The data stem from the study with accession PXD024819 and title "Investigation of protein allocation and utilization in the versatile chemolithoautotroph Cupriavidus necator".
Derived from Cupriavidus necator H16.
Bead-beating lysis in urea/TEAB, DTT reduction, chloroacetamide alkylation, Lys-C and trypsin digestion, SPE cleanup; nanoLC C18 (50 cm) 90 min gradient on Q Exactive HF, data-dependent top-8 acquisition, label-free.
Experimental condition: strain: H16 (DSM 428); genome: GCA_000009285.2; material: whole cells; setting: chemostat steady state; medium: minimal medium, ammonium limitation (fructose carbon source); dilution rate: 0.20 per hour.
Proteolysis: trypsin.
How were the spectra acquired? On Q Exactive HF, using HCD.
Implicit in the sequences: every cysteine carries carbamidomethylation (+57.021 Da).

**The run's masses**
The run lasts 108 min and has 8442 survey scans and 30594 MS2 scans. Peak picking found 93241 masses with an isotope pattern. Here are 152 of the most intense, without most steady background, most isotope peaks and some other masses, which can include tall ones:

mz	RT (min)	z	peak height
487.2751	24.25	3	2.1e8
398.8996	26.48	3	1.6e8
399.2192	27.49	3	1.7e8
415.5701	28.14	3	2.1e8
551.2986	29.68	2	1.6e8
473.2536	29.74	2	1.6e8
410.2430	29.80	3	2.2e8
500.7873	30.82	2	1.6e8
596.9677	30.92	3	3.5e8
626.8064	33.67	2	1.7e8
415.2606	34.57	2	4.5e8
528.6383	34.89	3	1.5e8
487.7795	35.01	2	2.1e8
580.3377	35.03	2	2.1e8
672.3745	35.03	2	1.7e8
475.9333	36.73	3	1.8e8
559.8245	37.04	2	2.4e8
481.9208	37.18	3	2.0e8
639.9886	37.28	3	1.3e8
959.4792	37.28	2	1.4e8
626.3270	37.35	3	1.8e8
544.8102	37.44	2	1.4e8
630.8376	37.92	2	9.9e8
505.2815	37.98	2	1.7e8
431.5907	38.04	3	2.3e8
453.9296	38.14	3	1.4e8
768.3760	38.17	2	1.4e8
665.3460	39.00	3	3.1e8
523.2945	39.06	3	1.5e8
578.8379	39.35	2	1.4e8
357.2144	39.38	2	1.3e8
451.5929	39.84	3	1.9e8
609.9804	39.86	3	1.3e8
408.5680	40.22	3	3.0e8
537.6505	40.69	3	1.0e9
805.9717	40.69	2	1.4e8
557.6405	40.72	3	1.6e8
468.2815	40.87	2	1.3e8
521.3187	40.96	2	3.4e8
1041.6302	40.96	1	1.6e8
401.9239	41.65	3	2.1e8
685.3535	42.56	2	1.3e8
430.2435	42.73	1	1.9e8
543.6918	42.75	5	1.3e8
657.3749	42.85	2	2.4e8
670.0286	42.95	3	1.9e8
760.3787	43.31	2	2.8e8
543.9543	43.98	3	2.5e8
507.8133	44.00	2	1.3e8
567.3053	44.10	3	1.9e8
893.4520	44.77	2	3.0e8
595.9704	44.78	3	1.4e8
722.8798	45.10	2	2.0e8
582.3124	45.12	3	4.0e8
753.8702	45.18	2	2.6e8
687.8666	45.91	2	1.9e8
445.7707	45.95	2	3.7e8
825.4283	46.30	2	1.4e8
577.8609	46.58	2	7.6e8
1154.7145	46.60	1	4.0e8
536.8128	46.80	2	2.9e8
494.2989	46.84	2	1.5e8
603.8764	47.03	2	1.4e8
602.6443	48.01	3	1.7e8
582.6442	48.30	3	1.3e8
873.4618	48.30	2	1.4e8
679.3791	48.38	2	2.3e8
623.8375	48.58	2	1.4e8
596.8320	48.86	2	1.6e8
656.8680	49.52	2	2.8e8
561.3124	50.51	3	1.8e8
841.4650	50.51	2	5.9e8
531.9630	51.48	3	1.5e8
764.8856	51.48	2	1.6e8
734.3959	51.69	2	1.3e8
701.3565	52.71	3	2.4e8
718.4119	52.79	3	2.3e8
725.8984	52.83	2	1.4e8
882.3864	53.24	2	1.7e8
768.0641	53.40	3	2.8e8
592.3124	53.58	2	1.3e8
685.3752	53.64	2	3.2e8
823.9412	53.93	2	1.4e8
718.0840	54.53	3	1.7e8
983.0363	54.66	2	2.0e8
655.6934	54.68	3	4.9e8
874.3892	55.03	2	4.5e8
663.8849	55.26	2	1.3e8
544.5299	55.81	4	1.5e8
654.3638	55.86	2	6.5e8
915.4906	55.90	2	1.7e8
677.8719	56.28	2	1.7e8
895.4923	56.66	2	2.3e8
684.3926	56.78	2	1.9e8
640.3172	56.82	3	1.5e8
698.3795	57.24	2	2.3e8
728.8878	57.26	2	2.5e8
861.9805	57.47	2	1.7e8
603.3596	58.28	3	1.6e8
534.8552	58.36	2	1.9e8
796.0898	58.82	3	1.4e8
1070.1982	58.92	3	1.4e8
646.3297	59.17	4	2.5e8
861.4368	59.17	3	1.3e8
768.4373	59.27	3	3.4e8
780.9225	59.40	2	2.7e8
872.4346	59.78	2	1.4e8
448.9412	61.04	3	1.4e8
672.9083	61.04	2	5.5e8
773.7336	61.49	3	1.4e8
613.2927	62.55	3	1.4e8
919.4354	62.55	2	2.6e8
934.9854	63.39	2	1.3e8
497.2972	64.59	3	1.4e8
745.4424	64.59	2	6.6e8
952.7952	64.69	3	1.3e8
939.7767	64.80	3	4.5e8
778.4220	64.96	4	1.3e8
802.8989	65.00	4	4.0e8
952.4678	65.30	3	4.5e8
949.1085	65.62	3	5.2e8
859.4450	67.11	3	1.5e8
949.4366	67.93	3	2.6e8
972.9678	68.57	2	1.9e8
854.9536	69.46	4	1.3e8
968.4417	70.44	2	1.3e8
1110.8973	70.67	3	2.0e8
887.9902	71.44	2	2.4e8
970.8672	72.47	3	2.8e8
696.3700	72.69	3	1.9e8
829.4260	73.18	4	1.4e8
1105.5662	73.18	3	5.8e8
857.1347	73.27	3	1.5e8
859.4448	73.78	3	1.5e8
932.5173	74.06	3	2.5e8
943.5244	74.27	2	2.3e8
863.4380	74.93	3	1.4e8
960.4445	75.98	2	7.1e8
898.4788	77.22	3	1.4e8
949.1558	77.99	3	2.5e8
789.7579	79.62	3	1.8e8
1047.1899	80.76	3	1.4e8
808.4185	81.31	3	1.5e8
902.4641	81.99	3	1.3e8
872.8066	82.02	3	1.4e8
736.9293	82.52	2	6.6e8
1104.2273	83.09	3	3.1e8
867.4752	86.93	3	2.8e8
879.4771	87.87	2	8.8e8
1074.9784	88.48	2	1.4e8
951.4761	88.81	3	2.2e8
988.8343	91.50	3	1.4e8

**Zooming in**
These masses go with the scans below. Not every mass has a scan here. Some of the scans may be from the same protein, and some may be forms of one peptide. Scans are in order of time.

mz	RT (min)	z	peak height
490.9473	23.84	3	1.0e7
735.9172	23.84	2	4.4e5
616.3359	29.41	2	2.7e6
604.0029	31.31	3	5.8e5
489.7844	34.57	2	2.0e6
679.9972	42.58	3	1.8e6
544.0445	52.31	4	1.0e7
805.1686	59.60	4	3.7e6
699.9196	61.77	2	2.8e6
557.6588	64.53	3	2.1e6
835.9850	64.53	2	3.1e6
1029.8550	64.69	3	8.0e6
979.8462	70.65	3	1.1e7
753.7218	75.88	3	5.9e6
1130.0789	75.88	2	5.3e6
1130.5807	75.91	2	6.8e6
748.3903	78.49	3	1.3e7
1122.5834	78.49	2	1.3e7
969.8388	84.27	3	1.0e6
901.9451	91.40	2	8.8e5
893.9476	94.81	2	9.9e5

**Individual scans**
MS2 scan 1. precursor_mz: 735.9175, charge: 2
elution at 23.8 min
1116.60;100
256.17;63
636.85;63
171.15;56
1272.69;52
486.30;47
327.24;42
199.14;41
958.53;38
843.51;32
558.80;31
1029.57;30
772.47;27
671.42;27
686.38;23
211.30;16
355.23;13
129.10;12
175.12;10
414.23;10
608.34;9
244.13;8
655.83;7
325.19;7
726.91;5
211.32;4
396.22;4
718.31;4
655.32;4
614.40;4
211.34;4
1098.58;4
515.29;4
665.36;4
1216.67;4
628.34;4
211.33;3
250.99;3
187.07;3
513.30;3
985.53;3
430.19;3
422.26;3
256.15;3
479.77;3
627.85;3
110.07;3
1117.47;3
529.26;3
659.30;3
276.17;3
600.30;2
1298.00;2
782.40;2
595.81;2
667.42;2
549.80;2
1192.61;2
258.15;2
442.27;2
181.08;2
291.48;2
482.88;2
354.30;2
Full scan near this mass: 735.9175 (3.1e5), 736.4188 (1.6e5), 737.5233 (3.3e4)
Interpretation: VVGVSADATGKPITR [0.99]
Protein: Type IV secretion system protein (E6A55_34030, A0AAF1D5T7)
Assignments: y11 = 1116.60 | b3 = 256.17 | y13^2 = 636.85 | a2 = 171.15 | y13 = 1272.69 | y4 = 486.30 | a4 = 327.24 | b2 = 199.14 | y9 = 958.53 | y8 = 843.51 | y11^2 = 558.80 | y10 = 1029.57 | y7 = 772.47 | y6 = 671.42 | y14^2 = 686.38 | b4 = 355.23 | y1 = 175.12 | y12^2 = 608.34 | int. GVS = 244.13 | prec-H2O^2 = 726.91 | y5 = 614.40 | y11-H2O = 1098.58 | y10^2 = 515.29 | y13-H2O^2 13C = 628.34 | int. AD = 187.07 | b6 = 513.30 | b11 = 985.53 | y8^2 = 422.26 | y9^2 = 479.77 | y13-H2O^2 = 627.85 | y2 = 276.17 | b9-H2O = 782.40 | y11-H2O^2 = 549.80 | int. VSA = 258.15 | b5 = 442.27

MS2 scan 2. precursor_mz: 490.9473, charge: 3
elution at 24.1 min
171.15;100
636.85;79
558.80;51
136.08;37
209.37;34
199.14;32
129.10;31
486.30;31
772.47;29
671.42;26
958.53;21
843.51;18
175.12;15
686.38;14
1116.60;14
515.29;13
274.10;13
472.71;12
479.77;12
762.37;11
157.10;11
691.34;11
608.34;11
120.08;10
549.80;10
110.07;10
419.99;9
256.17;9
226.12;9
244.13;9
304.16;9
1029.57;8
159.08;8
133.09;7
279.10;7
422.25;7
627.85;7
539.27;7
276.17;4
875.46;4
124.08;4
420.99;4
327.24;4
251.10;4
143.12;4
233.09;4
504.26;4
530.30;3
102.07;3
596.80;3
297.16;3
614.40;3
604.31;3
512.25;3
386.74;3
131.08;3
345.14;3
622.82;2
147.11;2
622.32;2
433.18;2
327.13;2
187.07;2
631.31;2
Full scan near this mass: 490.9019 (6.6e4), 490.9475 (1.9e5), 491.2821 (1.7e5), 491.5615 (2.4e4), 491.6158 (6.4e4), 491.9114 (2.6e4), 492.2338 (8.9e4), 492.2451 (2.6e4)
Same neutral mass as scan 1, in a different charge state and at about the same time. Recurring here: scan 1's y9^2, y10, y10^2, y11, y11^2, y12^2, y13^2 and y14^2.
Interpretation: VVGVSADATGKPITR [0.99]
Protein: Type IV secretion system protein (E6A55_34030, A0AAF1D5T7)
Assignments: a2 = 171.15 | y13^2 = 636.85 | y11^2 = 558.80 | b2 = 199.14 | int. VG-CO = 129.10 | y4 = 486.30 | y7 = 772.47 | y6 = 671.42 | y9 = 958.53 | y8 = 843.51 | y1 = 175.12 | y14^2 = 686.38 | y11 = 1116.60 | y10^2 = 515.29 | int. SAD = 274.10 | y9^2 = 479.77 | int. VG = 157.10 | y12^2 = 608.34 | y11-H2O^2 = 549.80 | b3 = 256.17 | int. GVS-H2O = 226.12 | int. GVS = 244.13 | y10 = 1029.57 | int. SA = 159.08 | y8^2 = 422.25 | y13-H2O^2 = 627.85 | y2 = 276.17 | y5 = 614.40 | y7^2 = 386.74 | int. SA-CO = 131.08 | int. SADA = 345.14 | int. AD = 187.07

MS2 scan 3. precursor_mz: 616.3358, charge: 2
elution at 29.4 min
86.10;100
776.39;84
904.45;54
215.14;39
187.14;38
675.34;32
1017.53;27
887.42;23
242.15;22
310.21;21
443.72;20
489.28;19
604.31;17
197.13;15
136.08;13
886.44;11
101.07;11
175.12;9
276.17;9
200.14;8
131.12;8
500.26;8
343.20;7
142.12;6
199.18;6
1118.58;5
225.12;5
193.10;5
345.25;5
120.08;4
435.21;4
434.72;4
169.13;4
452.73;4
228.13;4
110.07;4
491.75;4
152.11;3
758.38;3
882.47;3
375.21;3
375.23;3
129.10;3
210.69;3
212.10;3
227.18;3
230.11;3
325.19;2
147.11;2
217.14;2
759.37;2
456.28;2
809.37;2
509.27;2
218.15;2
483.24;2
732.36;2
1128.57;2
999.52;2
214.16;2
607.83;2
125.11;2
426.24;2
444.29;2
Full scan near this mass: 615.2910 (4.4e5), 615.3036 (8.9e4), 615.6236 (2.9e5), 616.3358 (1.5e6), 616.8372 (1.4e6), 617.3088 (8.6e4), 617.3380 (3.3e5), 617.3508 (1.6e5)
Interpretation: LTIQTADNVTR [0.99]
Protein: Periplasmic chaperone PpiD (H16_A1499, Q0KBJ0)
Assignments: immonium L/I = 86.10 | y7 = 776.39 | y8 = 904.45 | b2 = 215.14 | a2 = 187.14 | y6 = 675.34 | y9 = 1017.53 | y8-NH3 = 887.42 | int. IQ = 242.15 | b3-H2O = 310.21 | y8-H2O^2 = 443.72 | y4 = 489.28 | y5 = 604.31 | b2-H2O = 197.13 | y8-H2O = 886.44 | immonium Q = 101.07 | y1 = 175.12 | y2 = 276.17 | y9-H2O^2 = 500.26 | int. TIQ = 343.20 | y10 = 1118.58 | y8^2 = 452.73 | y7-H2O = 758.38 | y3 = 375.23 | int. QT-H2O = 212.10 | int. QT = 230.11 | int. TIQ-H2O = 325.19 | y7-NH3 = 759.37 | b4 = 456.28 | y9^2 = 509.27 | y9-H2O = 999.52 | int. IQ-CO = 214.16

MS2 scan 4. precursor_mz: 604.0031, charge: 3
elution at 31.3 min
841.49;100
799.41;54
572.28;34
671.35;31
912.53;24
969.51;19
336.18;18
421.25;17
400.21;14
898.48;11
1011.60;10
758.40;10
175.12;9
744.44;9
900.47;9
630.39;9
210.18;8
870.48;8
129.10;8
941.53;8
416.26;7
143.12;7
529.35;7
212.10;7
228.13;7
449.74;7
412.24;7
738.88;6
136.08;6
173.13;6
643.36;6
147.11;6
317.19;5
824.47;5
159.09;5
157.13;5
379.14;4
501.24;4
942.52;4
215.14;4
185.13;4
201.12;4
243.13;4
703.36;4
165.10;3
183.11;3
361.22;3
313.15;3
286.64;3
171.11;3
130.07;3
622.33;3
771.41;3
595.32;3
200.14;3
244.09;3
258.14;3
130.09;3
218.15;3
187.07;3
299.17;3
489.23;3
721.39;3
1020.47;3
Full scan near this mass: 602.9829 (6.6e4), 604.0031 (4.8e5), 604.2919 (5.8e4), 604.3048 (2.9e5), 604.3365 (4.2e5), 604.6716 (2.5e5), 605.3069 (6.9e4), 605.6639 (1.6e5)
Interpretation: RNTEAVQVAPNTLVAAR [0.99]
Protein: Periplasmic chaperone PpiD (H16_A1499, Q0KBJ0)
Assignments: y8 = 841.49 | b7 = 799.41 | b5 = 572.28 | b6 = 671.35 | y9 = 912.53 | b9 = 969.51 | b6^2 = 336.18 | y8^2 = 421.25 | b7^2 = 400.21 | b8 = 898.48 | y10 = 1011.60 | y1 = 175.12 | y7 = 744.44 | y6 = 630.39 | a8 = 870.48 | y4 = 416.26 | int. AV-CO = 143.12 | y5 = 529.35 | int. PN = 212.10 | int. VQ = 228.13 | b8^2 = 449.74 | y8-H2O^2 = 412.24 | a6 = 643.36 | y3 = 317.19 | y8-NH3 = 824.47 | b4 = 501.24 | int. TL = 215.14 | int. PNT = 313.15 | b5^2 = 286.64 | int. AV = 171.11 | a7 = 771.41 | int. VQ-CO = 200.14 | int. AVQ = 299.17

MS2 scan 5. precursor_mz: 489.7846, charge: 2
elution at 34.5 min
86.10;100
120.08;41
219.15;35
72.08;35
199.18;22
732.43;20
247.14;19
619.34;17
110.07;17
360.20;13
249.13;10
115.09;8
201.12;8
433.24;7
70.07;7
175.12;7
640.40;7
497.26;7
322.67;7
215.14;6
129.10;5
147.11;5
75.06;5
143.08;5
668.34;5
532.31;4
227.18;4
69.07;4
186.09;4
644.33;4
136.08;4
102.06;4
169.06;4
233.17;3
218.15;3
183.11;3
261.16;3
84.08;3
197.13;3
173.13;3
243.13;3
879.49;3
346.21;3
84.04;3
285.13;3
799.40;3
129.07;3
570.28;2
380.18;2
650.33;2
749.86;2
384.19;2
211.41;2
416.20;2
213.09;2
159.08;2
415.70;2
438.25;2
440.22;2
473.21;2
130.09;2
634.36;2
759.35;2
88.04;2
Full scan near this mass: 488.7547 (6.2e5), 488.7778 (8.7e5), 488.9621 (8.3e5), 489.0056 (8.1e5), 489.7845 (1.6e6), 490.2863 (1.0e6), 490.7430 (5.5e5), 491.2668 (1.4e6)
Interpretation: VFLSVSGAAK [0.99]
Protein: 6-phosphogluconolactonase (pgl, Q0JY27)
Assignments: immonium L/I = 86.10 | immonium F = 120.08 | a2 = 219.15 | immonium V = 72.08 | y8 = 732.43 | b2 = 247.14 | y7 = 619.34 | int. AA-CO = 115.09 | y2-NH3 = 201.12 | y5 = 433.24 | y1-H2O = 129.10 | y1 = 147.11 | int. AA = 143.08 | y6 = 532.31 | y2 = 218.15 | immonium K-NH3 = 84.08 | y9 = 879.49 | y4 = 346.21 | int. GA = 129.07 | y1-NH3 = 130.09
Probably co-isolated: IIEVARPDLNADFHGQR, charge 4, m/z 488.51; its peaks: y1 = 175.12 | b2 = 227.18 | y3 = 360.20 | y4 = 497.26 | y5 = 644.33 | y6 = 759.35

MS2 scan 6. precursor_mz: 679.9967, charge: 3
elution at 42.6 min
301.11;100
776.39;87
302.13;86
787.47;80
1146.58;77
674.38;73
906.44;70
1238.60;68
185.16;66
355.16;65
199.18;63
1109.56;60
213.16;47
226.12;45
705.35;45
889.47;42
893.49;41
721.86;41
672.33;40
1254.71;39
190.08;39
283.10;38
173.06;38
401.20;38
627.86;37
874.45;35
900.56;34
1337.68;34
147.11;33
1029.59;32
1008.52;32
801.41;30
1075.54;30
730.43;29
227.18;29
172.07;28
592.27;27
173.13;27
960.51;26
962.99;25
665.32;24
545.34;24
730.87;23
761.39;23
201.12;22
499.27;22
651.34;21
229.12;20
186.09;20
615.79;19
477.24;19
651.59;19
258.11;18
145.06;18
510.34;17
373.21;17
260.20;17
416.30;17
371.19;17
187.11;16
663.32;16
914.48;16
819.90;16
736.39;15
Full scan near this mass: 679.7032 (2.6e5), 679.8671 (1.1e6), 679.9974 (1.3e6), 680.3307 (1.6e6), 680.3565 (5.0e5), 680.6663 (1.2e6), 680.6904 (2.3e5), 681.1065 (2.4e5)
Interpretation: DGQVSDVVETDYGYHIIK [0.99]
Protein: Periplasmic chaperone PpiD (H16_A1499, Q0KBJ0)
Assignments: b3 = 301.11 | y13^2 = 776.39 | int. VSD = 302.13 | y10 = 1238.60 | y9 = 1109.56 | y7 = 893.49 | b3-H2O = 283.10 | b2 = 173.06 | int. VSDV = 401.20 | y11 = 1337.68 | y1 = 147.11 | y8 = 1008.52 | y6 = 730.43 | a2 = 145.06 | y4 = 510.34 | y2 = 260.20 | y14^2 = 819.90
Probably co-isolated: LVADALALDASGSR, charge 2, m/z 679.87; its peaks: b2 = 213.16 | y5 = 477.24 | y6 = 592.27 | y7 = 705.35 | y9 = 889.47 | y10 = 960.51 | y11 = 1075.54 | y12 = 1146.58

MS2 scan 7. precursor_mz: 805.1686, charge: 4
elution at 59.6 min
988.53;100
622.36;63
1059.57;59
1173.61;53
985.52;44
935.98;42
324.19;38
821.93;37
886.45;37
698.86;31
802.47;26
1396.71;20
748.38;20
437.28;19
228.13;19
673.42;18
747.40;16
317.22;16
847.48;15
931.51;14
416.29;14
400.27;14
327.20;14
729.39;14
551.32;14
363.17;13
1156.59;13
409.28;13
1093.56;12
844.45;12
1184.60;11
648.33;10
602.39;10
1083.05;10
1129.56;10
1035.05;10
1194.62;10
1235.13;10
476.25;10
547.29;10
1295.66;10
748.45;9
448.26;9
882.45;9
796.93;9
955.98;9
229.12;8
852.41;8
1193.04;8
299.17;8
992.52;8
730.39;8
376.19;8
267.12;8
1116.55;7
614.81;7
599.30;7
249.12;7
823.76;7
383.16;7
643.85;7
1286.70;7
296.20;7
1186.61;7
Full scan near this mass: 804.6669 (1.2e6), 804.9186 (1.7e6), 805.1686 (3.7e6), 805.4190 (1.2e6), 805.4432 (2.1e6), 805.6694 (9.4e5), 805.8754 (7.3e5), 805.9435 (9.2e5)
Interpretation: FTNIASLPDSTVVVEFVTTTTEDGYKPRK at M+2 [0.99]
Protein: Type IV secretion system protein (E6A55_34030, A0AAF1D5T7)
Assignments: y17^2 = 985.52 | y16^2 = 935.98 | y14^2 = 821.93 | y15^2 = 886.45 | y12^2 = 698.86 | y12 = 1396.71 | b7 = 747.40 | y3 = 400.27 | b7-H2O = 729.39 | b3 = 363.17 | y9 = 1093.56 | b8 = 844.45 | y11^2 = 648.33 | y18^2 = 1035.05 | y10 = 1194.62 | y22^2 = 1235.13 | b4 = 476.25 | b5 = 547.29 | y11 = 1295.66 | y6 = 748.45 | a4 = 448.26 | int. NIA = 299.17 | y8 = 992.52 | int. VEF = 376.19 | int. PDSTVV = 599.30 | b2 = 249.12 | y22^3 = 823.76 | y21^2 = 1186.61

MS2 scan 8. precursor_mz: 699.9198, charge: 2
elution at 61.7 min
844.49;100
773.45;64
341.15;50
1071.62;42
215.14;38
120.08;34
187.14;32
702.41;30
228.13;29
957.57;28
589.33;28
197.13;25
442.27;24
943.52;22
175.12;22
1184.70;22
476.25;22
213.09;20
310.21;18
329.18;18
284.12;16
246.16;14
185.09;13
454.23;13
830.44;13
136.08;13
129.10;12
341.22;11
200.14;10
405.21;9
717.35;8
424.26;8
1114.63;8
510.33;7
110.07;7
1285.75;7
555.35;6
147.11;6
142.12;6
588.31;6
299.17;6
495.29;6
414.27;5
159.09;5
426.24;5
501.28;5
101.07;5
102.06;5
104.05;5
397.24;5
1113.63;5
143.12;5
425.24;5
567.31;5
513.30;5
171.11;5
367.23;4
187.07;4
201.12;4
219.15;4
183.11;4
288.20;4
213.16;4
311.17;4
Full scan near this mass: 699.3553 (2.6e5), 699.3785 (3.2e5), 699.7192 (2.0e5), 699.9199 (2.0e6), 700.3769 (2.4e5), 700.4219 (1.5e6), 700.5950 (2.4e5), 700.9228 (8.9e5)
Interpretation: ITLNLAALLATER [0.99]
Protein: 6-phosphogluconolactonase (pgl, Q0JY27)
Assignments: y8 = 844.49 | y7 = 773.45 | y10 = 1071.62 | b2 = 215.14 | a2 = 187.14 | y6 = 702.41 | int. LN = 228.13 | y9 = 957.57 | y5 = 589.33 | b2-H2O = 197.13 | b4 = 442.27 | y1 = 175.12 | y11 = 1184.70 | y4 = 476.25 | b3-H2O = 310.21 | int. TLN = 329.18 | int. LNL = 341.22 | int. LN-CO = 200.14 | y3 = 405.21 | b4-H2O = 424.26 | y12 = 1285.75 | b5 = 555.35 | int. NLA = 299.17 | a4 = 414.27 | immonium E = 102.06 | b4-NH3 = 425.24 | int. TLN-H2O = 311.17

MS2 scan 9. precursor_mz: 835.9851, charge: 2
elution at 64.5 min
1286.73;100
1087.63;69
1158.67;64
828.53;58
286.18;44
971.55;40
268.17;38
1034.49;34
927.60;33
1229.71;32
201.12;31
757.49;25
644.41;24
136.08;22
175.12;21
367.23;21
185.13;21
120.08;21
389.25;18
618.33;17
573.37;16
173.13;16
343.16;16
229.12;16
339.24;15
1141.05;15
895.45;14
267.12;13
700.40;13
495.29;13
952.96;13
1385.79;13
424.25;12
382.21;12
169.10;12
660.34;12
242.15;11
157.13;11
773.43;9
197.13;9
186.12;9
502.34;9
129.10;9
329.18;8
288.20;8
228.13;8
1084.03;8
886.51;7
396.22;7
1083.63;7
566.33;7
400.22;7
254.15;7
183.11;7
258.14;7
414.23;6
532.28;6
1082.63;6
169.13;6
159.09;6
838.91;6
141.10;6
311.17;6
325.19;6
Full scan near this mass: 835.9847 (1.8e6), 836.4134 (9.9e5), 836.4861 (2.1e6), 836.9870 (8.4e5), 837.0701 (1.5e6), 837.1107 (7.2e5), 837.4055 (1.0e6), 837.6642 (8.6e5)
Interpretation: LATVGAACVALAAILTR [0.99]
Protein: Type IV secretion system protein (E6A55_34030, A0AAF1D5T7)
Assignments: y13 = 1286.73 | y10 = 1087.63 | y11 = 1158.67 | y8 = 828.53 | b3 = 286.18 | b3-H2O = 268.17 | y9 = 927.60 | y12 = 1229.71 | int. TV = 201.12 | y7 = 757.49 | y6 = 644.41 | y1 = 175.12 | b4-H2O = 367.23 | b2 = 185.13 | y3 = 389.25 | y5 = 573.37 | int. TV-CO = 173.13 | b6-H2O = 495.29 | y14 = 1385.79 | b5-H2O = 424.25 | a2 = 157.13 | y4 = 502.34 | int. ATVG = 329.18 | int. VGA = 228.13 | b7-H2O = 566.33 | int. TV-H2O = 183.11 | int. TVG = 258.14

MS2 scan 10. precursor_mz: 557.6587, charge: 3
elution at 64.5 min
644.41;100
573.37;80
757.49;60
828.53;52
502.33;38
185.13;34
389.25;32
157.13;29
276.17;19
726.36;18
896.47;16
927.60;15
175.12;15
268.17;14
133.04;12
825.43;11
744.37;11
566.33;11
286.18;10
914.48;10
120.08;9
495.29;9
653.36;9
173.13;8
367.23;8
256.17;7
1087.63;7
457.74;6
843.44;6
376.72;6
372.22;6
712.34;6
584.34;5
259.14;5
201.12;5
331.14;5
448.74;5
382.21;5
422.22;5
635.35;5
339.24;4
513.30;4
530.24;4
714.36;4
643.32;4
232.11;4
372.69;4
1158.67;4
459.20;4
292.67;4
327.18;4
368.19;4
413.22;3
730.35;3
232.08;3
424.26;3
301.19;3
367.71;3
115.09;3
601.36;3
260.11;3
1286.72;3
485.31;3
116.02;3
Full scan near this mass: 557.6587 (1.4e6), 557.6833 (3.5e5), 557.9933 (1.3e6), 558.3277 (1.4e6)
Same neutral mass as scan 9, at another charge and at about the same time. The peaks in common include scan 9's y5, y6, y7, y8, y9, y10, y11 and y13.
Interpretation: LATVGAACVALAAILTR [0.99]
Protein: Type IV secretion system protein (E6A55_34030, A0AAF1D5T7)
Assignments: y6 = 644.41 | y5 = 573.37 | y7 = 757.49 | y8 = 828.53 | y4 = 502.33 | b2 = 185.13 | y3 = 389.25 | a2 = 157.13 | y2 = 276.17 | b8-H2O = 726.36 | b10-H2O = 896.47 | y9 = 927.60 | y1 = 175.12 | b3-H2O = 268.17 | immonium C(cam) = 133.04 | b9-H2O = 825.43 | b8 = 744.37 | b7-H2O = 566.33 | b3 = 286.18 | b10 = 914.48 | b6-H2O = 495.29 | int. TV-CO = 173.13 | b4-H2O = 367.23 | int. ALA = 256.17 | y10 = 1087.63 | b9 = 843.44 | y3-NH3 = 372.22 | b7 = 584.34 | y2-NH3 = 259.14 | int. TV = 201.12 | int. ACV = 331.14 | y13-NH3^2 = 635.35 | b6 = 513.30 | int. CV-CO = 232.11 | y11 = 1158.67 | int. AC = 232.08 | b5-H2O = 424.26 | int. CV = 260.11 | y13 = 1286.72 | y4-NH3 = 485.31

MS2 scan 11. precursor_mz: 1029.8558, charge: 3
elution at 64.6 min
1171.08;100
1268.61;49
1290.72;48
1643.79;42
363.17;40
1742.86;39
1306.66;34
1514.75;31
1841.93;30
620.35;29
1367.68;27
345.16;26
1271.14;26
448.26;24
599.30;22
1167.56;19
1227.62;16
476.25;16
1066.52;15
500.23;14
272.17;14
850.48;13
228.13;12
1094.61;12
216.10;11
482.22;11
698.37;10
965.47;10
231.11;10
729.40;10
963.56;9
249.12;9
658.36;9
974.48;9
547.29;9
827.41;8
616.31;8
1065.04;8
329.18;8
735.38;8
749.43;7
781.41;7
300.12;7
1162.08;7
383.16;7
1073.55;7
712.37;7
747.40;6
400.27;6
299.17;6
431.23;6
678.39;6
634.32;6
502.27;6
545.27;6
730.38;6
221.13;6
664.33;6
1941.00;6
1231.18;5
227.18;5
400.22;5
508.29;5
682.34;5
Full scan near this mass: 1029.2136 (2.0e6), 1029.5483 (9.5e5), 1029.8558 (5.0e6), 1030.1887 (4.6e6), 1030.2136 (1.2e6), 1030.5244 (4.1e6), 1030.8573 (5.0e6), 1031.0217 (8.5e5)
Interpretation: FTNIASLPDSTVVVEFVTTTTEDGYKPR [0.99]
Protein: Type IV secretion system protein (E6A55_34030, A0AAF1D5T7)
Assignments: y21^2 = 1171.08 | y11 = 1268.61 | y14 = 1643.79 | b3 = 363.17 | y15 = 1742.86 | y24^2 = 1306.66 | y13 = 1514.75 | y16 = 1841.93 | y5 = 620.35 | y12 = 1367.68 | b3-H2O = 345.16 | y23^2 = 1271.14 | a4 = 448.26 | int. PDSTVV = 599.30 | y10 = 1167.56 | y22^2 = 1227.62 | b4 = 476.25 | y9 = 1066.52 | int. PDSTV = 500.23 | y2 = 272.17 | int. NI = 228.13 | int. TN = 216.10 | y8 = 965.47 | b2-H2O = 231.11 | b7-H2O = 729.40 | b2 = 249.12 | b5 = 547.29 | b6-H2O = 616.31 | y19^2 = 1065.04 | int. TNI = 329.18 | y6 = 735.38 | int. PDS = 300.12 | y21-H2O^2 = 1162.08 | b7 = 747.40 | y3 = 400.27 | int. NIA = 299.17 | b6 = 634.32 | b7-NH3 = 730.38 | a2 = 221.13 | y17 = 1941.00 | int. TNIA = 400.22

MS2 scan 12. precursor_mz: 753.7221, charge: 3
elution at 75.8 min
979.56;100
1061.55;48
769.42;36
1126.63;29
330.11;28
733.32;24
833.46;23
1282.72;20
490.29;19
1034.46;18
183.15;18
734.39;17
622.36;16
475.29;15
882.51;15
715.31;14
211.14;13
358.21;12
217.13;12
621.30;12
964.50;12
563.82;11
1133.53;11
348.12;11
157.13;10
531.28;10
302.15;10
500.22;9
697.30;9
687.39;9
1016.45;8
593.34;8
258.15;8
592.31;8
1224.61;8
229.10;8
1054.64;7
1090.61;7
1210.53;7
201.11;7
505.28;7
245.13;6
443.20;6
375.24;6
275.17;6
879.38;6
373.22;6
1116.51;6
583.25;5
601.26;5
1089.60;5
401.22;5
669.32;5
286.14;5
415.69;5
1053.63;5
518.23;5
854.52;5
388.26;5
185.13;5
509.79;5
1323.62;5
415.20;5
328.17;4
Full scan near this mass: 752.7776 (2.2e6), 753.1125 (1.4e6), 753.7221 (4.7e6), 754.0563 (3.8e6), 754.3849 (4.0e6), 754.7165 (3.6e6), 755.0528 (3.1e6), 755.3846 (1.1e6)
Interpretation: EAM(ox)LGTNPFGVFPIFFSIQK [0.99]
Protein: Type IV secretion system protein (E6A55_34030, A0AAF1D5T7)
Assignments: y8 = 979.56 | y6 = 769.42 | y9 = 1126.63 | b3-H2O = 330.11 | b7 = 733.32 | y11 = 1282.72 | y8^2 = 490.29 | b10 = 1034.46 | int. PI-CO = 183.15 | y5 = 622.36 | y4 = 475.29 | y7 = 882.51 | b7-H2O = 715.31 | int. PI = 211.14 | int. FPI = 358.21 | int. PF-CO = 217.13 | y9^2 = 563.82 | b11 = 1133.53 | b3 = 348.12 | int. PFG = 302.15 | b5-H2O = 500.22 | b10-H2O = 1016.45 | y2-NH3 = 258.15 | int. PIFFS = 592.31 | int. FPIF = 505.28 | int. PF = 245.13 | b4-H2O = 443.20 | y2 = 275.17 | b11-NH3 = 1116.51 | b6-H2O = 601.26 | int. PFGV = 401.22 | b7-CH4SO = 669.32 | b5 = 518.23 | y3 = 388.26
Probably co-isolated: ALSAEVFTFAYPMVLMDVTR, charge 3, m/z 754.38; its peaks: b2 = 185.13 | y3 = 375.24 | y5 = 621.30 | y6 = 734.39 | y7 = 833.46 | y8 = 964.50 | y9 = 1061.55 | y10 = 1224.61

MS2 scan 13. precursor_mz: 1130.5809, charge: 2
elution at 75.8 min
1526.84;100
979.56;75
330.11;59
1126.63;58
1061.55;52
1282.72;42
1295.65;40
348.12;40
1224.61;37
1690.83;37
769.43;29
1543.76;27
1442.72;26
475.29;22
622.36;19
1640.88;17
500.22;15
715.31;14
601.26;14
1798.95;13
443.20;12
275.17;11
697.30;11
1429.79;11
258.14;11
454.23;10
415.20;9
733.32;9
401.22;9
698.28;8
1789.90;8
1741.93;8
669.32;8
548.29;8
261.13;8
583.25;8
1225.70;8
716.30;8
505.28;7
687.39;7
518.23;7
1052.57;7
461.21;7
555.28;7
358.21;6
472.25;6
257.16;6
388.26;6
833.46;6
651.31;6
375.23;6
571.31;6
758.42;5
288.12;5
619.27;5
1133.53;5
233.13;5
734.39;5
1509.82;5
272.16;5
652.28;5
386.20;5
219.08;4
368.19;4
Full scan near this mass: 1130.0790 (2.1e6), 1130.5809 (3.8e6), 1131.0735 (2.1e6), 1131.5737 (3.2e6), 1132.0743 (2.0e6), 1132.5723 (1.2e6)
Interpretation: EAM(ox)LGTNPFGVFPIFFSIQK at M+1 [0.99]
Protein: Type IV secretion system protein (E6A55_34030, A0AAF1D5T7)
Assignments: y13 = 1526.84 | y8 = 979.56 | b3-H2O = 330.11 | y9 = 1126.63 | y11 = 1282.72 | b3 = 348.12 | y6 = 769.43 | y4 = 475.29 | y5 = 622.36 | y14 = 1640.88 | b5-H2O = 500.22 | b7-H2O = 715.31 | b6-H2O = 601.26 | y16 = 1798.95 | b4-H2O = 443.20 | y2 = 275.17 | y12 = 1429.79 | y2-NH3 = 258.14 | b5-CH4SO = 454.23 | b7 = 733.32 | int. PFGV = 401.22 | y15 = 1741.93 | b7-CH4SO = 669.32 | int. PFGVF = 548.29 | int. M(ox)L = 261.13 | y10 = 1225.70 | b7-NH3 = 716.30 | int. FPIF = 505.28 | b5 = 518.23 | b4 = 461.21 | b6-CH4SO = 555.28 | int. FPI = 358.21 | y2-H2O = 257.16 | y3 = 388.26 | b6 = 619.27 | b11 = 1133.53 | int. M(ox)L-CO = 233.13 | y13-NH3 = 1509.82 | int. LGT = 272.16 | int. LGTN = 386.20 | int. AM(ox) = 219.08

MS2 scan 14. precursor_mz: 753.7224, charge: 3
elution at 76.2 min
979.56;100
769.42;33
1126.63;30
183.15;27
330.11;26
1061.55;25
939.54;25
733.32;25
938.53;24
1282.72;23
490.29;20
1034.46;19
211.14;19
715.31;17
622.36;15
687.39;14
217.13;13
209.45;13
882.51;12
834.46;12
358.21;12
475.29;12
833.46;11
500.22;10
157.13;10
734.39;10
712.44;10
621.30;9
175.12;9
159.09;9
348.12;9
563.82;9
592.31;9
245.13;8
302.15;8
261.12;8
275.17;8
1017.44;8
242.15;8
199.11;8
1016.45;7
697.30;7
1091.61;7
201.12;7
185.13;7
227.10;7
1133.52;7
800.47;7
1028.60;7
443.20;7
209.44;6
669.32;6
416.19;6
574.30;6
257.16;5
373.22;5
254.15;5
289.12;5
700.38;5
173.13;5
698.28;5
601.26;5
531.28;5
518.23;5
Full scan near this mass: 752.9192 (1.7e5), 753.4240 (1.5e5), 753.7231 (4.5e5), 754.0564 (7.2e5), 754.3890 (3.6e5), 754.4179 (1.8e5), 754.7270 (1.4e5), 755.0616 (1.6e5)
The same precursor as scan 12 and at about the same time. Recurring here: scan 12's y5, y6, y7, y8, y8^2, y9, y9^2 and y11.
Interpretation: EAM(ox)LGTNPFGVFPIFFSIQK [0.99]
Protein: Type IV secretion system protein (E6A55_34030, A0AAF1D5T7)
Assignments: y8 = 979.56 | y6 = 769.42 | y9 = 1126.63 | int. PI-CO = 183.15 | b3-H2O = 330.11 | b7 = 733.32 | y11 = 1282.72 | y8^2 = 490.29 | b10 = 1034.46 | int. PI = 211.14 | b7-H2O = 715.31 | y5 = 622.36 | int. PF-CO = 217.13 | y7 = 882.51 | int. FPI = 358.21 | y4 = 475.29 | b5-H2O = 500.22 | b3 = 348.12 | y9^2 = 563.82 | int. PIFFS = 592.31 | int. PF = 245.13 | int. PFG = 302.15 | y2 = 275.17 | b10-NH3 = 1017.44 | int. IQ = 242.15 | b10-H2O = 1016.45 | int. SI = 201.12 | b11 = 1133.52 | b4-H2O = 443.20 | b7-CH4SO = 669.32 | int. NPFG = 416.19 | y2-H2O = 257.16 | int. SI-CO = 173.13 | b6-H2O = 601.26 | b5 = 518.23
Probably co-isolated: ALSAEVFTFAYPMVLMDVTR, charge 3, m/z 754.38; its peaks: y1 = 175.12 | b2 = 185.13 | y5 = 621.30 | y6 = 734.39 | y7 = 833.46 | y9 = 1061.55

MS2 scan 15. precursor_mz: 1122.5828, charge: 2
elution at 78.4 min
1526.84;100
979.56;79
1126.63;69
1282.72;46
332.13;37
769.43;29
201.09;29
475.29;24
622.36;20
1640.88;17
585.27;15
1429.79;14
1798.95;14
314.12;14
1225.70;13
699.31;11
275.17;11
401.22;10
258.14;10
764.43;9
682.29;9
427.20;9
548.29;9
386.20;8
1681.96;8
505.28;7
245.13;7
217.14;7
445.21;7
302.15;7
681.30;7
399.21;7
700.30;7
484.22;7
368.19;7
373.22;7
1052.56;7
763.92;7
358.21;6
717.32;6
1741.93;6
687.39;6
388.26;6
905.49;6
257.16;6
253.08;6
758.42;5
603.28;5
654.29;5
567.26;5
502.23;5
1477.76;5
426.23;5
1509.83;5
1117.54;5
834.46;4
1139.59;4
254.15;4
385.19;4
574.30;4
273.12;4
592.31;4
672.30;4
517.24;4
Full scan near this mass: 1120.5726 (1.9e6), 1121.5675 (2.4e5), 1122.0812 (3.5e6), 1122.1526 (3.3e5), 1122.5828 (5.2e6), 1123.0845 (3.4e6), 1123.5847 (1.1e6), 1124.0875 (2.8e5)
Interpretation: EAMLGTNPFGVFPIFFSIQK at M+1 [0.99]
Protein: Type IV secretion system protein (E6A55_34030, A0AAF1D5T7)
Assignments: y13 = 1526.84 | y8 = 979.56 | y9 = 1126.63 | y11 = 1282.72 | b3 = 332.13 | y6 = 769.43 | b2 = 201.09 | y4 = 475.29 | y5 = 622.36 | y14 = 1640.88 | b6-H2O = 585.27 | y12 = 1429.79 | y16 = 1798.95 | b3-H2O = 314.12 | y10 = 1225.70 | b7-H2O = 699.31 | y2 = 275.17 | int. PFGV = 401.22 | y2-NH3 = 258.14 | y13^2 13C = 764.43 | b4-H2O = 427.20 | int. PFGVF = 548.29 | int. LGTN = 386.20 | int. FPIF = 505.28 | int. ML = 245.13 | int. ML-CO = 217.14 | b4 = 445.21 | int. MLG = 302.15 | b7-NH3 = 700.30 | b5-H2O = 484.22 | y13^2 = 763.92 | int. FPI = 358.21 | b7 = 717.32 | y15 = 1741.93 | y3 = 388.26 | y2-H2O = 257.16 | b6 = 603.28 | b5 = 502.23 | b11 = 1117.54 | int. GTN = 273.12 | int. PIFFS = 592.31

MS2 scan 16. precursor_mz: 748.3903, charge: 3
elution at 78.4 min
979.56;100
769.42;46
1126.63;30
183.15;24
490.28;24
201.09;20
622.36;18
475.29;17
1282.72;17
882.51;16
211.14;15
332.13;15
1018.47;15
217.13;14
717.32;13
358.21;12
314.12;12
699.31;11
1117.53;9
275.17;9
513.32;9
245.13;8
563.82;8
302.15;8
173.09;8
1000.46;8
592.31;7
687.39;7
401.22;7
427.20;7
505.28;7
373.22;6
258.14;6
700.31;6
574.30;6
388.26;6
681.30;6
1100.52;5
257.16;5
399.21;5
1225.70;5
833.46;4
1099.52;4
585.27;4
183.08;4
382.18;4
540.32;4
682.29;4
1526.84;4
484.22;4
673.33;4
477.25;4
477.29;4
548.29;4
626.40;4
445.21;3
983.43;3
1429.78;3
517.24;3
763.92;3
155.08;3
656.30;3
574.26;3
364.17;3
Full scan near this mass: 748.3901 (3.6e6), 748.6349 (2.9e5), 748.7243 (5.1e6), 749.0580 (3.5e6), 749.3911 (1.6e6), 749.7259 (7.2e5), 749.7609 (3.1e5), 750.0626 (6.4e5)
Compared with scan 12, the neutral mass is about 16.00 Da lighter. The peaks in common include that scan's y5, y6, y7, y8, y8^2, y9, y9^2 and y11. Moved by the same mass: that scan's b3 to 332.13, b7 to 717.32, b10 to 1018.47, b11 to 1117.53.
Interpretation: EAMLGTNPFGVFPIFFSIQK [0.99]
Protein: Type IV secretion system protein (E6A55_34030, A0AAF1D5T7)
Assignments: y8 = 979.56 | y6 = 769.42 | y9 = 1126.63 | int. PI-CO = 183.15 | y8^2 = 490.28 | b2 = 201.09 | y5 = 622.36 | y4 = 475.29 | y11 = 1282.72 | y7 = 882.51 | int. PI = 211.14 | b3 = 332.13 | b10 = 1018.47 | int. PF-CO = 217.13 | b7 = 717.32 | int. FPI = 358.21 | b3-H2O = 314.12 | b7-H2O = 699.31 | b11 = 1117.53 | y2 = 275.17 | int. PF = 245.13 | y9^2 = 563.82 | int. PFG = 302.15 | a2 = 173.09 | b10-H2O = 1000.46 | int. PIFFS = 592.31 | int. PFGV = 401.22 | b4-H2O = 427.20 | int. FPIF = 505.28 | y2-NH3 = 258.14 | y3 = 388.26 | b11-H2O 13C = 1100.52 | y2-H2O = 257.16 | y10 = 1225.70 | b11-H2O = 1099.52 | b6-H2O = 585.27 | b2-H2O = 183.08 | int. FFS = 382.18 | y13 = 1526.84 | b5-H2O = 484.22 | int. PFGVF = 548.29 | b4 = 445.21 | y12 = 1429.78 | y13^2 = 763.92 | int. FFS-H2O = 364.17

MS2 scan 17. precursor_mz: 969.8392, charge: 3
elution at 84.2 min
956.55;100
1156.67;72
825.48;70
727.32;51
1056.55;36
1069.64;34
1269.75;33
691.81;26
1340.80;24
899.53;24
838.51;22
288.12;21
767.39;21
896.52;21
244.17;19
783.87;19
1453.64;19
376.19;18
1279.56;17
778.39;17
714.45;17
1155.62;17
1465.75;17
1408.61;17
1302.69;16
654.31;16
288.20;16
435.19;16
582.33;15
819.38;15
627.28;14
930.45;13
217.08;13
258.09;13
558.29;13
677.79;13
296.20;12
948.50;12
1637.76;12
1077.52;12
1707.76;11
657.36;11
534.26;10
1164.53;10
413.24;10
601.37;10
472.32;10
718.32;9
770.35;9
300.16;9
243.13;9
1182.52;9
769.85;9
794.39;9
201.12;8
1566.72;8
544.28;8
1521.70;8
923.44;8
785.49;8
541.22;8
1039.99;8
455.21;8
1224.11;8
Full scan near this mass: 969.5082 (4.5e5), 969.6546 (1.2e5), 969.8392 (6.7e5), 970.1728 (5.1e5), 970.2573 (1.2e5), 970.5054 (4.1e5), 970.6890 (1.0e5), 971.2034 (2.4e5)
Interpretation: VFEHPTPMDQAEALAISIGNALELAIR at M+1 [0.99]
Protein: 6-phosphogluconolactonase (pgl, Q0JY27)
Assignments: y9 = 956.55 | y11 = 1156.67 | b13^2 = 727.32 | y10 = 1069.64 | y12 = 1269.75 | b12^2 = 691.81 | y13 = 1340.80 | y8 = 899.53 | b14^2 = 783.87 | b13 = 1453.64 | b3 = 376.19 | y6 = 714.45 | y2 = 288.20 | b15^2 = 819.38 | b11^2 = 627.28 | b15 = 1637.76 | y5 = 601.37 | y4 = 472.32 | b13-H2O^2 = 718.32 | int. LE = 243.13 | b10 = 1182.52 | int. IS = 201.12 | b14 = 1566.72 | y7 = 785.49

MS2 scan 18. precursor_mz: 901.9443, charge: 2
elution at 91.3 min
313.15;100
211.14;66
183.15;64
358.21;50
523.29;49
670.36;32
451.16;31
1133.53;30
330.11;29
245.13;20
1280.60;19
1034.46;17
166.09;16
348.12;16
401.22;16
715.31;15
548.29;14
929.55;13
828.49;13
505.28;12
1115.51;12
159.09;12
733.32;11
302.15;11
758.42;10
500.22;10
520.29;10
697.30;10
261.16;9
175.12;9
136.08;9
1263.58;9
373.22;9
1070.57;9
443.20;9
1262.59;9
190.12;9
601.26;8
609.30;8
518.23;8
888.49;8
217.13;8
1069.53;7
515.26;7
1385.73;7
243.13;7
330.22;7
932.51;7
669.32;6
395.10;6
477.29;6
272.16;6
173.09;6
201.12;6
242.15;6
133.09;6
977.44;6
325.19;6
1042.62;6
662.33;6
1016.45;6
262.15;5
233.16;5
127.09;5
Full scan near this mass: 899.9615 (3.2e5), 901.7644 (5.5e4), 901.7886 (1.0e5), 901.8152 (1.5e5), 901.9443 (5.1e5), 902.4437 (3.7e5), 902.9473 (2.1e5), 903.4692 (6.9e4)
Relative to scan 12, this peptide measures about 456.27 Da lighter. The peaks in common include scan 12's b3, b5, b7, b10 and b11. Shifted by that mass: scan 12's y5 to 166.09 (y1 here), y6 to 313.15 (y2 here), y8 to 523.29 (y4 here), y9 to 670.36 (y5 here).
Interpretation: EAM(ox)LGTNPFGVFPIFF [0.99]
Protein: Type IV secretion system protein (E6A55_34030, A0AAF1D5T7)
Assignments: y2 = 313.15 | int. PI = 211.14 | int. PI-CO = 183.15 | int. FPI = 358.21 | y4 = 523.29 | y5 = 670.36 | b11 = 1133.53 | b3-H2O = 330.11 | int. PF = 245.13 | b12 = 1280.60 | b10 = 1034.46 | y1 = 166.09 | b3 = 348.12 | int. PFGV = 401.22 | b7-H2O = 715.31 | int. PFGVF = 548.29 | y4-H2O = 505.28 | b11-H2O = 1115.51 | b7 = 733.32 | int. PFG = 302.15 | b5-H2O = 500.22 | int. IF = 261.16 | b12-NH3 = 1263.58 | y9 = 1070.57 | b4-H2O = 443.20 | b12-H2O = 1262.59 | b6-H2O = 601.26 | b5 = 518.23 | int. PF-CO = 217.13 | b11-CH4SO = 1069.53 | b7-CH4SO = 669.32 | int. LGT = 272.16 | a2 = 173.09 | b9 = 977.44 | b10-H2O = 1016.45 | int. IF-CO = 233.16

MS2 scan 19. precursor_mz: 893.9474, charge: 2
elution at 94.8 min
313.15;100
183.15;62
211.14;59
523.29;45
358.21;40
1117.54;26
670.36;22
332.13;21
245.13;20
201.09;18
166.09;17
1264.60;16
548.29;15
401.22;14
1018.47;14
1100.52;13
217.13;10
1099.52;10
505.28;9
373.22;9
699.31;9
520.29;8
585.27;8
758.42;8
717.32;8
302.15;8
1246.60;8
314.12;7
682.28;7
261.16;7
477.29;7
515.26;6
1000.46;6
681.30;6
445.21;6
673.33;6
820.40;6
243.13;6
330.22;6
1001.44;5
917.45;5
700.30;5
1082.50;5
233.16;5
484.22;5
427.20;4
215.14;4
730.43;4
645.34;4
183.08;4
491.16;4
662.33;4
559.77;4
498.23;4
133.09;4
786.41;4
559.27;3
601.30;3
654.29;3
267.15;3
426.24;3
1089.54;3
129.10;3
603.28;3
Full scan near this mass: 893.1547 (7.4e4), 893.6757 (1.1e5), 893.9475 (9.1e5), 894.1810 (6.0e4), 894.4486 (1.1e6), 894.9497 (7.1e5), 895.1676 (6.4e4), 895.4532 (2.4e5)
Compared with scan 18, this peptide measures about 15.99 Da lighter. Recurring here: scan 18's y1, y2, y4 and y5. Moved by the same mass: scan 18's b3 to 332.13, b7 to 717.32, b10 to 1018.47, b11 to 1117.54, b12 to 1264.60.
Interpretation: EAMLGTNPFGVFPIFF [0.99]
Protein: Type IV secretion system protein (E6A55_34030, A0AAF1D5T7)
Assignments: y2 = 313.15 | int. PI-CO = 183.15 | int. PI = 211.14 | y4 = 523.29 | int. FPI = 358.21 | b11 = 1117.54 | y5 = 670.36 | b3 = 332.13 | int. PF = 245.13 | b2 = 201.09 | y1 = 166.09 | b12 = 1264.60 | int. PFGVF = 548.29 | int. PFGV = 401.22 | b10 = 1018.47 | b11-H2O 13C = 1100.52 | int. PF-CO = 217.13 | b11-H2O = 1099.52 | y4-H2O = 505.28 | b7-H2O = 699.31 | b6-H2O = 585.27 | b7 = 717.32 | int. PFG = 302.15 | b12-H2O = 1246.60 | b3-H2O = 314.12 | int. IF = 261.16 | b10-H2O = 1000.46 | b4 = 445.21 | b10-NH3 = 1001.44 | b7-NH3 = 700.30 | int. IF-CO = 233.16 | b5-H2O = 484.22 | b4-H2O = 427.20 | int. PFGVFP = 645.34 | b2-H2O = 183.08 | y3 = 426.24 | a11 = 1089.54 | b6 = 603.28

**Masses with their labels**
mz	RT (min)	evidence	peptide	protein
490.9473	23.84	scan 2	VVGVSADATGKPITR	Type IV secretion system protein (A0AAF1D5T7)
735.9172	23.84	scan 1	VVGVSADATGKPITR	Type IV secretion system protein (A0AAF1D5T7)
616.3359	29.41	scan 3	LTIQTADNVTR	Periplasmic chaperone PpiD (Q0KBJ0)
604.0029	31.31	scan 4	RNTEAVQVAPNTLVAAR	Periplasmic chaperone PpiD (Q0KBJ0)
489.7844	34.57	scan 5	VFLSVSGAAK	pgl
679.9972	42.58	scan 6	DGQVSDVVETDYGYHIIK	Periplasmic chaperone PpiD (Q0KBJ0)
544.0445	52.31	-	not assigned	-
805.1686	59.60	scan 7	FTNIASLPDSTVVVEFVTTTTEDGYKPRK at M+2	Type IV secretion system protein (A0AAF1D5T7)
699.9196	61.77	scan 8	ITLNLAALLATER	pgl
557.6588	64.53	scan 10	LATVGAACVALAAILTR	Type IV secretion system protein (A0AAF1D5T7)
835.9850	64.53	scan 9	LATVGAACVALAAILTR	Type IV secretion system protein (A0AAF1D5T7)
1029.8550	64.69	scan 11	FTNIASLPDSTVVVEFVTTTTEDGYKPR	Type IV secretion system protein (A0AAF1D5T7)
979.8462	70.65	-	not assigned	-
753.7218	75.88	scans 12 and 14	EAM(ox)LGTNPFGVFPIFFSIQK	Type IV secretion system protein (A0AAF1D5T7)
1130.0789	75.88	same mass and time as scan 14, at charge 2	EAM(ox)LGTNPFGVFPIFFSIQK	Type IV secretion system protein (A0AAF1D5T7)
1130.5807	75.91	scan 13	EAM(ox)LGTNPFGVFPIFFSIQK at M+1	Type IV secretion system protein (A0AAF1D5T7)
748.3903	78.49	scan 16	EAMLGTNPFGVFPIFFSIQK	Type IV secretion system protein (A0AAF1D5T7)
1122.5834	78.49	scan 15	EAMLGTNPFGVFPIFFSIQK at M+1	Type IV secretion system protein (A0AAF1D5T7)
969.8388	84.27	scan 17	VFEHPTPMDQAEALAISIGNALELAIR at M+1	pgl
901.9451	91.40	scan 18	EAM(ox)LGTNPFGVFPIFF	Type IV secretion system protein (A0AAF1D5T7)
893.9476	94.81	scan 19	EAMLGTNPFGVFPIFF	Type IV secretion system protein (A0AAF1D5T7)

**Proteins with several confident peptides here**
- Scans 1, 2, 7, 9, 10, 11, 12, 13, 14, 15, 16, 18 and 19: 6 peptides of Type IV secretion system protein (E6A55_34030, A0AAF1D5T7). These scans cover residues 46-62, 71-85, 168-196 and 213-232 of its 235 residues.
- Scans 3, 4 and 6: 3 peptides of Periplasmic chaperone PpiD (H16_A1499, Q0KBJ0). These scans cover residues 353-370, 429-439 and 470-486 of its 644 residues.
- Scans 5, 8 and 17: 3 peptides of 6-phosphogluconolactonase (pgl, Q0JY27). These scans cover residues 3-29 and 171-193 of its 226 residues.